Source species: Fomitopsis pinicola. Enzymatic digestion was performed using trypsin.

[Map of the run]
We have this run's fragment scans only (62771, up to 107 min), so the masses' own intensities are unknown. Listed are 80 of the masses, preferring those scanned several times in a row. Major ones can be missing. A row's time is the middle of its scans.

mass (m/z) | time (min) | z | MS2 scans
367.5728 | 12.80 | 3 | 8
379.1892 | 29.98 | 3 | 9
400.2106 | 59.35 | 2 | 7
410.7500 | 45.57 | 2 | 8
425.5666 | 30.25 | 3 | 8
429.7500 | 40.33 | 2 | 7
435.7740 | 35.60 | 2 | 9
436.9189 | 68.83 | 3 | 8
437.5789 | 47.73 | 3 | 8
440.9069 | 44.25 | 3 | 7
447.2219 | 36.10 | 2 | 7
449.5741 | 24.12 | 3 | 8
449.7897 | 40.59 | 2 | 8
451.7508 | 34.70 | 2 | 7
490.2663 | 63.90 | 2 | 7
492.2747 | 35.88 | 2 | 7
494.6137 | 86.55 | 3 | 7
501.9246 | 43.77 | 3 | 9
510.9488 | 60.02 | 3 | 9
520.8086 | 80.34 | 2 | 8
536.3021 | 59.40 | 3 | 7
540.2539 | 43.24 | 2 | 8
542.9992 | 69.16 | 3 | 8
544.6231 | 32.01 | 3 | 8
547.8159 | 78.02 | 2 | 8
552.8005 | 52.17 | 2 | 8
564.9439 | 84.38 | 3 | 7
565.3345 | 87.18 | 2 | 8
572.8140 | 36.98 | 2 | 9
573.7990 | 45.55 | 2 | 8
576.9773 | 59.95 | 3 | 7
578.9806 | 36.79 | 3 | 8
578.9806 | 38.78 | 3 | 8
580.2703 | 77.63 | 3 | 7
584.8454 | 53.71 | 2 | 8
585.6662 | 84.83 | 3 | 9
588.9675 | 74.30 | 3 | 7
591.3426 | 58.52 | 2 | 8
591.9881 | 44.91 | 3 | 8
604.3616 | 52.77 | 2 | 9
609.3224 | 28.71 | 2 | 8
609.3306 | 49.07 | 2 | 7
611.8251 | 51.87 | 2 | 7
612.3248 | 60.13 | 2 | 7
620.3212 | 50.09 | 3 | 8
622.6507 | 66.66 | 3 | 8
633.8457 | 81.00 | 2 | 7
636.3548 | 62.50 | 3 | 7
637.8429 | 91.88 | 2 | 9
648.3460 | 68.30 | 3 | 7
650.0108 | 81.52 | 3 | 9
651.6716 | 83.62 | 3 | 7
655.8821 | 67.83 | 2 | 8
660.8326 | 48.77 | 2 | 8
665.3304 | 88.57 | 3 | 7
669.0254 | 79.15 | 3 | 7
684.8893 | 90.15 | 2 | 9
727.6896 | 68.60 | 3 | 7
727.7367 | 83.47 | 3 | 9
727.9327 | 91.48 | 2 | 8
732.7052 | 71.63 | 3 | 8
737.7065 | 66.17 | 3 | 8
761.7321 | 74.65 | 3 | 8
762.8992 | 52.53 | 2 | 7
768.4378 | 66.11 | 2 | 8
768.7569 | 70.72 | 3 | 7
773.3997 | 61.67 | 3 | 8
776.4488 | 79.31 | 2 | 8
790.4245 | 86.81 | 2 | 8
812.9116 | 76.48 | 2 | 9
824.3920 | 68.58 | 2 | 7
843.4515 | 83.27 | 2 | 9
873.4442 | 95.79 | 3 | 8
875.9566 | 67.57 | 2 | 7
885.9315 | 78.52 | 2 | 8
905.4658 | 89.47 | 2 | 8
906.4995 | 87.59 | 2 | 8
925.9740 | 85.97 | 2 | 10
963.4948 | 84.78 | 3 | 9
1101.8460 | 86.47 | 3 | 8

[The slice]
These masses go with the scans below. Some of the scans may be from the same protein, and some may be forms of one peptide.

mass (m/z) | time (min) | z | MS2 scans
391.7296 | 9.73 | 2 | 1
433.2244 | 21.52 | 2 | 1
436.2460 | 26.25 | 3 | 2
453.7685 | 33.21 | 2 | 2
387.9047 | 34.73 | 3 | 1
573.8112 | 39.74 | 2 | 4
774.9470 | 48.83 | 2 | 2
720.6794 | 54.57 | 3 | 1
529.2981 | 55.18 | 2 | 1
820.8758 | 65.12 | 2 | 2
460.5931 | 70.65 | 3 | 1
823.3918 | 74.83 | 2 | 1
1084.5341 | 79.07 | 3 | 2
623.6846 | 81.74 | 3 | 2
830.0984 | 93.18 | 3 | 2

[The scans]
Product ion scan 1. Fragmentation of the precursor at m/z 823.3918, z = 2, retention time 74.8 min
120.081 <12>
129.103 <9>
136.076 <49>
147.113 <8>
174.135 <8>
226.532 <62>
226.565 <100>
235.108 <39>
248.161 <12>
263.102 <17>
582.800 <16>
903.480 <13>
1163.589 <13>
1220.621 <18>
What each peak is: 147.11 (y1 +K) | 248.16 (y2 +T) | 903.48 (y8) | 1163.59 (y10 +PY) | 1220.62 (y11 +G) | 263.10 (b2 +DF) | 129.10 (y1-H2O) | 235.11 (a2) | 120.08 (imm. F) | 136.08 (imm. Y)
Candidates, best first:
- DFYGPYDAQELVTK, probability 90%
Source protein: Sulfate adenylyltransferase (MET3, S8FH60, Fomitopsis schrenkii)

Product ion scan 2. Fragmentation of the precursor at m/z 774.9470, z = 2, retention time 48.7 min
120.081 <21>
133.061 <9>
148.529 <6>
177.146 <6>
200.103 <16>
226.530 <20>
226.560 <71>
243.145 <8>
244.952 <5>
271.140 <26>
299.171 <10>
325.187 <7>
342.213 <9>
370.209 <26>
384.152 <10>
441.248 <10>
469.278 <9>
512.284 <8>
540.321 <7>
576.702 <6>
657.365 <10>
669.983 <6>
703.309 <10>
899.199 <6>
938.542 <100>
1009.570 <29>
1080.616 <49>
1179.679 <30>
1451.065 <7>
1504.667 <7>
What each peak is: 657.37 (y6) | 938.54 (y9 +PIA) | 1009.57 (y10 +A) | 1080.62 (y11 +A) | 1179.68 (y12 +V) | 200.10 (b3 +AGA) | 271.14 (b4 +A) | 370.21 (b5 +V) | 469.28 (b6 +V) | 540.32 (b7 +A) | 243.15 (a4) | 342.21 (a5) | 299.17 (internal QVA)
Candidates, best first:
- AGAAVVAAPIAPSQVAR, probability 90%
Source protein: Sulfate adenylyltransferase (MET3, S8FH60, Fomitopsis schrenkii)

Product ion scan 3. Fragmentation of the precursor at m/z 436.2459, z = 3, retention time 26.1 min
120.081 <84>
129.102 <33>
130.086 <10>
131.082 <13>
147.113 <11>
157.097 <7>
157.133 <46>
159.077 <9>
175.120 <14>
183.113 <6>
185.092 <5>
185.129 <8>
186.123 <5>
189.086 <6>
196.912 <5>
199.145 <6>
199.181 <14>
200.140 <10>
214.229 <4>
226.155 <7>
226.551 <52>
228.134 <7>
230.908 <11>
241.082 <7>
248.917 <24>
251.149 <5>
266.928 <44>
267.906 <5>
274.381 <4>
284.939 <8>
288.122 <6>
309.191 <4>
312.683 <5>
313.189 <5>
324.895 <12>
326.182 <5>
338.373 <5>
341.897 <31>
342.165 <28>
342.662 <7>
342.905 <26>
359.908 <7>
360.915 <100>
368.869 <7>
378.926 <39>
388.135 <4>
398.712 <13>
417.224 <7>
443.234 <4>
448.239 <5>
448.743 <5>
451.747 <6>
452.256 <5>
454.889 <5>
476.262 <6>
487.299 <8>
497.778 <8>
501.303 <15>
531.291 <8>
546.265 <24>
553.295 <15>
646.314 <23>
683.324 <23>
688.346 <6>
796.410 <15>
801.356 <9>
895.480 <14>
What each peak is: 175.12 (y1 +R) | 417.22 (y4 +QGG) | 546.27 (y5 +E) | 683.32 (y6 +H) | 342.17 (y6^2) | 796.41 (y7 +L) | 398.71 (y7^2) | 895.48 (y8 +V) | 448.24 (y8^2) | 497.78 (y9^2 +V) | 185.13 (b2 +AL) | 313.19 (b3 +Q) | 553.30 (y10-NH3^2) | 157.13 (a2) | 448.74 (y8^2+i)
Candidates, best first:
- ALQVVLHEQGGR, probability 99%
Source protein: Sulfate adenylyltransferase (MET3, S8FH60, Fomitopsis schrenkii)

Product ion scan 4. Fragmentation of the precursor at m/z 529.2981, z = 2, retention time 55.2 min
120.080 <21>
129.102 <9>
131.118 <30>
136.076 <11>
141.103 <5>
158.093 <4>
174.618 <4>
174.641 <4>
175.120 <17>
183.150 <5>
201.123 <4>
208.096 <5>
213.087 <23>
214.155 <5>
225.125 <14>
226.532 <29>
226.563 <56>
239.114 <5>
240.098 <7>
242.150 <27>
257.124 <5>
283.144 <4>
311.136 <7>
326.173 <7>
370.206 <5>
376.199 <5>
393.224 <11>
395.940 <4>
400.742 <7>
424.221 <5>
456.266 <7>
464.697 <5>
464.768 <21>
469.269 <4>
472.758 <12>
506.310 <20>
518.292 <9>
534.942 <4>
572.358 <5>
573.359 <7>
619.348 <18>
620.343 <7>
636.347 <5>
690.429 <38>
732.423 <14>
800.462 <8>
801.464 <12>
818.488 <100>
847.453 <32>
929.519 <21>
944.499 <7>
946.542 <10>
What each peak is: 175.12 (y1 +R) | 518.29 (y4 +LTE) | 619.35 (y5 +T) | 732.42 (y6 +I) | 847.45 (y7 +D) | 944.50 (y8 +P) | 472.76 (y8^2) | 326.17 (b3 +LPD) | 158.09 (y1-NH3) | 183.15 (a2)
Candidates, best first:
- LPDITLTER, probability 99%
Source protein: Sulfate adenylyltransferase (MET3, S8FH60, Fomitopsis schrenkii)

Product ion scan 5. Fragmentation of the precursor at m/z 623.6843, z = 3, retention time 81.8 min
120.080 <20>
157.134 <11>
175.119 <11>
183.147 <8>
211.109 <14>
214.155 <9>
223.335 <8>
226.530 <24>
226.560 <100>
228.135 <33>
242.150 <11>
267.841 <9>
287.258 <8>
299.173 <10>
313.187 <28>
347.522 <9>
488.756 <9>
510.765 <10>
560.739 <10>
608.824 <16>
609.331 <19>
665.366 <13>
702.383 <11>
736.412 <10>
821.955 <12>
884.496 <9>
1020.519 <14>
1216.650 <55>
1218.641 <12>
What each peak is: 175.12 (y1 +R) | 736.41 (y6) | 1020.52 (y8 +HF) | 510.77 (y8^2) | 1216.65 (y10 +PV) | 608.82 (y10^2) | 665.37 (y11^2 +L) | 228.14 (b2 +VQ) | 299.17 (b3 +A) | 211.11 (b2-NH3) | 214.16 (internal IQ-CO) | 242.15 (internal IQ) | 313.19 (internal QAI) | 120.08 (imm. F) | 609.33 (y10^2+i)
Candidates, best first:
- VQAIQLPVHFDYVALR, probability 90%
Source protein: Sulfate adenylyltransferase (MET3, S8FH60, Fomitopsis schrenkii)

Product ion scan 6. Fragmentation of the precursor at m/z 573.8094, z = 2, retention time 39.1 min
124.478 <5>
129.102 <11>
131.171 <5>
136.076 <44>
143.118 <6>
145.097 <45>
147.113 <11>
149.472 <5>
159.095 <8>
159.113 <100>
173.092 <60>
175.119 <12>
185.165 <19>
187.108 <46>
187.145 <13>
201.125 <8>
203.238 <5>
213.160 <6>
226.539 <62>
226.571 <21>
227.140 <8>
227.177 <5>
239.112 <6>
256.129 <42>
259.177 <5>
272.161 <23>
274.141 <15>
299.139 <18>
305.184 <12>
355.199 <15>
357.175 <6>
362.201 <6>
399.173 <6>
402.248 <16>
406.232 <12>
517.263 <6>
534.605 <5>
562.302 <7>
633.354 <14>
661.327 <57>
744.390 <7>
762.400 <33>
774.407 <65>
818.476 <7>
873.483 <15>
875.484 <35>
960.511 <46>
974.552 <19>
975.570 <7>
What each peak is: 175.12 (y1 +R) | 402.25 (y3 +NI) | 517.26 (y4 +D) | 661.33 (y6 +SG) | 774.41 (y7 +L) | 873.48 (y8 +V) | 960.51 (y9 +S) | 187.11 (b2 +SV) | 274.14 (b3 +S) | 256.13 (b3-H2O) | 355.20 (b4-H2O) | 159.11 (a2) | 185.17 (internal VL-CO) | 201.13 (internal LS) | 213.16 (internal VL)
Candidates, best first:
- SVSVLSGDNIR, probability 99%
Source protein: Sulfate adenylyltransferase (MET3, S8FH60, Fomitopsis schrenkii)

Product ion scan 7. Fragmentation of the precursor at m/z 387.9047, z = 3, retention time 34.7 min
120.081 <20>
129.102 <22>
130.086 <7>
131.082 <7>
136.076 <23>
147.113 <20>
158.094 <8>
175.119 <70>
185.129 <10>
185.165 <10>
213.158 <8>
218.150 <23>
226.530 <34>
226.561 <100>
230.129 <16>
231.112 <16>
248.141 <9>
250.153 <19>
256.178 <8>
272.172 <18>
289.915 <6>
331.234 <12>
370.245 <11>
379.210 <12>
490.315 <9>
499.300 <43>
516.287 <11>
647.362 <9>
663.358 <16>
What each peak is: 147.11 (y1 +K) | 218.15 (y2 +A) | 331.23 (y3 +I) | 256.18 (b2 +VR) | 129.10 (y1-H2O) | 130.09 (y1-NH3) | 120.08 (b2-NH3^2) | 499.30 (b9-H2O^2) | 136.08 (imm. Y)
Candidates, best first:
- VRVYEAIIAK, probability 99%
Source protein: Sulfate adenylyltransferase (MET3, S8FH60, Fomitopsis schrenkii)

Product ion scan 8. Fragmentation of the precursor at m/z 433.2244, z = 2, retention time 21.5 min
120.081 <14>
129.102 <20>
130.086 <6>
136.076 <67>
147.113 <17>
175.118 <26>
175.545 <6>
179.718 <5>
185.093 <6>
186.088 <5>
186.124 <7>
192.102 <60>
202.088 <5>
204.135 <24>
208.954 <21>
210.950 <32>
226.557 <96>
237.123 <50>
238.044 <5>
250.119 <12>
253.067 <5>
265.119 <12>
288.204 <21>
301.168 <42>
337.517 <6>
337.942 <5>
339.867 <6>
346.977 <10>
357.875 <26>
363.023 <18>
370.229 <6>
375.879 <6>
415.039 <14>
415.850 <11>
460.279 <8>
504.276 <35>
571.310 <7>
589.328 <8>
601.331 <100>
What each peak is: 175.12 (y1 +R) | 288.20 (y2 +L) | 504.28 (y4 +SE) | 601.33 (y5 +P) | 301.17 (y5^2) | 265.12 (b2 +YT) | 237.12 (a2) | 185.09 (internal PS) | 136.08 (imm. Y)
Candidates, best first:
- YTPSELR, probability 85%
Source protein: Sulfate adenylyltransferase (MET3, S8FH60, Fomitopsis schrenkii)

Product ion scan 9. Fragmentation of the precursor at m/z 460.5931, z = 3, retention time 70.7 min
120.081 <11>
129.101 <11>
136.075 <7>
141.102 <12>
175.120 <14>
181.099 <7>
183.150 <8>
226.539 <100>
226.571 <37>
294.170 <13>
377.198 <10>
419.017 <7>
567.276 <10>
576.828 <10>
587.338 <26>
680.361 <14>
What each peak is: 175.12 (y1 +R) | 377.20 (y3 +AM) | 587.34 (y5 +PL) | 294.17 (y5^2) | 567.28 (b6) | 680.36 (b7 +L)
Candidates, best first:
- GMGHLALLPLAMR, probability 90%
Source protein: Sulfate adenylyltransferase (MET3, S8FH60, Fomitopsis schrenkii)

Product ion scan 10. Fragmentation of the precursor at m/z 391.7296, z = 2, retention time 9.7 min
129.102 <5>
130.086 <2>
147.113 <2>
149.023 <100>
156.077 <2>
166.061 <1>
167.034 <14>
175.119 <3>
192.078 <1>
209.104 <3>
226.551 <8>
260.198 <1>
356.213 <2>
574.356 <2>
What each peak is: 147.11 (y1 +K) | 260.20 (y2 +L) | 574.36 (y5 +KGE) | 356.21 (y6^2 +H) | 209.10 (b2 +AH) | 129.10 (y1-H2O) | 130.09 (y1-NH3)
Candidates, best first:
- AHKGELK, probability 85%
Source protein: Sulfate adenylyltransferase (MET3, S8FH60, Fomitopsis schrenkii)

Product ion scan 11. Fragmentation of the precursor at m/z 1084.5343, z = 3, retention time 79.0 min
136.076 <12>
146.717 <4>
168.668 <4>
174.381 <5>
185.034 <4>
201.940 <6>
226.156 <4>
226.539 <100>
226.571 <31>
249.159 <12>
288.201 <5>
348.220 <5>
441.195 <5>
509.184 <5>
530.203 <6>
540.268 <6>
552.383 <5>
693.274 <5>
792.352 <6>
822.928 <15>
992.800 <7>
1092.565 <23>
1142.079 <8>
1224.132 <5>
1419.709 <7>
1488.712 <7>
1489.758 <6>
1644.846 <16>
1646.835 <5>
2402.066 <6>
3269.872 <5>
What each peak is: 288.20 (y2 +LR) | 1419.71 (y13) | 1644.85 (y15 +PK) | 822.93 (y15^2) | 1092.57 (y20^2) | 1142.08 (y21^2 +V) | 249.16 (a2) | 540.27 (internal PVDEV) | 693.27 (internal PSTDEY) | 136.08 (imm. Y)
Candidates, best first:
- YLPSTDEYVPVDEVPKGEETLDISGTELR, probability 60%
Source protein: Sulfate adenylyltransferase (MET3, S8FH60, Fomitopsis schrenkii), if the peptide is right

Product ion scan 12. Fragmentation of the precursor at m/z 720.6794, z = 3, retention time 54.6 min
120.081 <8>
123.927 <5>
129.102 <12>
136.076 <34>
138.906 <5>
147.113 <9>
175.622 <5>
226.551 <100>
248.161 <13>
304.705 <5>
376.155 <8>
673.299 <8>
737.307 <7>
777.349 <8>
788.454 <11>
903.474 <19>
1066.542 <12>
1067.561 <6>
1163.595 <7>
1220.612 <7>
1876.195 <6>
Against scan 1, the neutral mass is about 514.25 Da heavier. Shared peaks include scan 1's y1, y2, y8, y10 and y11. Moved by the same mass: scan 1's b2 to 777.35 (b7 here).
What each peak is: 147.11 (y1 +K) | 248.16 (y2 +T) | 788.45 (y7) | 903.47 (y8 +D) | 1066.54 (y9 +Y) | 1163.60 (y10 +P) | 1220.61 (y11 +G) | 777.35 (b7) | 129.10 (y1-H2O) | 120.08 (imm. F) | 136.08 (imm. Y)
Candidates, best first:
- NSQGKDFYGPYDAQELVTK, probability 90%
Source protein: Sulfate adenylyltransferase (MET3, S8FH60, Fomitopsis schrenkii)

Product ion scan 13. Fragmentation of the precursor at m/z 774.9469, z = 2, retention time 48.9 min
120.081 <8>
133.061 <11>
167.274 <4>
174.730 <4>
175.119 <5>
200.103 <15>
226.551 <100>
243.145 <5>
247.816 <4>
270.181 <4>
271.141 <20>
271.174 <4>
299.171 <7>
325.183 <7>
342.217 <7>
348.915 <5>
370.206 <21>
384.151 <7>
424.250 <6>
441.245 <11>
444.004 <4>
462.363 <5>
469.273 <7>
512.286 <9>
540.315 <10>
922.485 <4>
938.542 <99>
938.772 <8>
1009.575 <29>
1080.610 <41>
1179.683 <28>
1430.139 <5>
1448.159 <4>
Same precursor as scan 2 and at about the same time. The peaks in common include that scan's b4, b5, b6, b7, y9, y10, y11 and y12.
What each peak is: 175.12 (y1 +R) | 938.54 (y9) | 1009.58 (y10 +A) | 1080.61 (y11 +A) | 1179.68 (y12 +V) | 200.10 (b3 +AGA) | 271.14 (b4 +A) | 370.21 (b5 +V) | 469.27 (b6 +V) | 540.32 (b7 +A) | 243.15 (a4) | 270.18 (internal AVV) | 299.17 (internal QVA)
Candidates, best first:
- AGAAVVAAPIAPSQVAR, probability 90%
Source protein: Sulfate adenylyltransferase (MET3, S8FH60, Fomitopsis schrenkii)

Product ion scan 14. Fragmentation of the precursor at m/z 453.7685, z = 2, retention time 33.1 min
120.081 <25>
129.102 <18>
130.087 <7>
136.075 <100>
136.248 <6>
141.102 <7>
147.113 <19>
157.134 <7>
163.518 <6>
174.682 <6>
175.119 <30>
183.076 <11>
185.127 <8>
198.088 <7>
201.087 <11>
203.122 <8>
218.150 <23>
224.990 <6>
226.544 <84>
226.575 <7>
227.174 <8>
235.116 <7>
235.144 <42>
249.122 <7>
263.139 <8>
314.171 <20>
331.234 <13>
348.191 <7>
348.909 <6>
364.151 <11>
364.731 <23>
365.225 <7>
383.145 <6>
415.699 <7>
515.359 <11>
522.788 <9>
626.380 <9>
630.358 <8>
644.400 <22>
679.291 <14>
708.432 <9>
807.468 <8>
Against scan 7, the neutral mass is about 255.17 Da lighter. Recurring here: that scan's y1, y2 and y3.
What each peak is: 147.11 (y1 +K) | 218.15 (y2 +A) | 331.23 (y3 +I) | 515.36 (y5 +AI) | 644.40 (y6 +E) | 807.47 (y7 +Y) | 263.14 (b2 +VY) | 129.10 (y1-H2O) | 130.09 (y1-NH3) | 235.14 (a2) | 314.17 (internal EAI) | 364.15 (internal YEA) | 136.08 (imm. Y)
Candidates, best first:
- VYEAIIAK, probability 99%
Source protein: Sulfate adenylyltransferase (MET3, S8FH60, Fomitopsis schrenkii)

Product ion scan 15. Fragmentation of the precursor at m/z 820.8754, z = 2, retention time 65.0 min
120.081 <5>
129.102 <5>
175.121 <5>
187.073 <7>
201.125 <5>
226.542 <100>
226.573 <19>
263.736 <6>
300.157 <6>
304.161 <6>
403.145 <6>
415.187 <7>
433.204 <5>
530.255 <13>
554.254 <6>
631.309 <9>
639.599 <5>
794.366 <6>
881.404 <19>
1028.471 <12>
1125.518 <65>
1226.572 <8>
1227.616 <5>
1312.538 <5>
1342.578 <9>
What each peak is: 175.12 (y1 +R) | 304.16 (y2 +E) | 433.20 (y3 +E) | 530.26 (y4 +P) | 631.31 (y5 +T) | 794.37 (y6 +Y) | 881.40 (y7 +S) | 1028.47 (y8 +F) | 1125.52 (y9 +P) | 1226.57 (y10 +T) | 187.07 (b2 +AD) | 300.16 (b3 +L) | 415.19 (b4 +D) | 554.25 (y9-H2O^2) | 120.08 (imm. F)
Candidates, best first:
- ADLDTPFSYTPEER, probability 99%
Source protein: Sulfate adenylyltransferase (MET3, S8FH60, Fomitopsis schrenkii)

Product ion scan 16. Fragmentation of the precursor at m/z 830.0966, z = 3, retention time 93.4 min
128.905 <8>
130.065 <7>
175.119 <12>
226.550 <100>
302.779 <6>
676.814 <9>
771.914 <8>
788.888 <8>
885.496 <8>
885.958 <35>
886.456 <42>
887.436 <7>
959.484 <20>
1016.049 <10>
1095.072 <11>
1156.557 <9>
What each peak is: 175.12 (y1 +R) | 771.91 (y13^2) | 885.96 (y15^2 +PM) | 959.48 (y16^2 +F) | 1016.05 (y17^2 +L) | 1095.07 (y19^2 +GT) | 887.44 (y7-NH3) | 886.46 (y15^2+i)
Candidates, best first:
- LADGTLFPMPITLDVSREDIER, probability 90%
Source protein: Sulfate adenylyltransferase (MET3, S8FH60, Fomitopsis schrenkii)

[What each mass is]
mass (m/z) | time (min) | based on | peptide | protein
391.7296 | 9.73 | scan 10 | AHKGELK | MET3
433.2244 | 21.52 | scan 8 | YTPSELR | MET3
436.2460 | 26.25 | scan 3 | ALQVVLHEQGGR | MET3
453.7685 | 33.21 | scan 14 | VYEAIIAK | MET3
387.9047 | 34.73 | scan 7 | VRVYEAIIAK | MET3
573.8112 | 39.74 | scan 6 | SVSVLSGDNIR | MET3
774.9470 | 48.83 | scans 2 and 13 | AGAAVVAAPIAPSQVAR | MET3
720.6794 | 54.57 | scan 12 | NSQGKDFYGPYDAQELVTK | MET3
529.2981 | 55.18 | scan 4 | LPDITLTER | MET3
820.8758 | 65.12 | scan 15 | ADLDTPFSYTPEER | MET3
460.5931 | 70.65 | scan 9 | GMGHLALLPLAMR | MET3
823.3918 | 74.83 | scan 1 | DFYGPYDAQELVTK | MET3
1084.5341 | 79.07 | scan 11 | YLPSTDEYVPVDEVPKGEETLDISGTELR (uncertain) | MET3, if the peptide is right
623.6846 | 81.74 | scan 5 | VQAIQLPVHFDYVALR | MET3
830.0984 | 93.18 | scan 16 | LADGTLFPMPITLDVSREDIER | MET3

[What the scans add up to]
- Scans 1, 2, 3, 4, 5, 6, 7, 8, 9, 10, 12, 13, 14, 15 and 16: 14 peptides of Sulfate adenylyltransferase (MET3, S8FH60, Fomitopsis schrenkii). These scans cover residues 31-39, 73-94, 161-183, 242-251, 255-267, 301-319, 416-452, 469-485 and 526-532 of its 575 residues. Scan 11 may belong here too.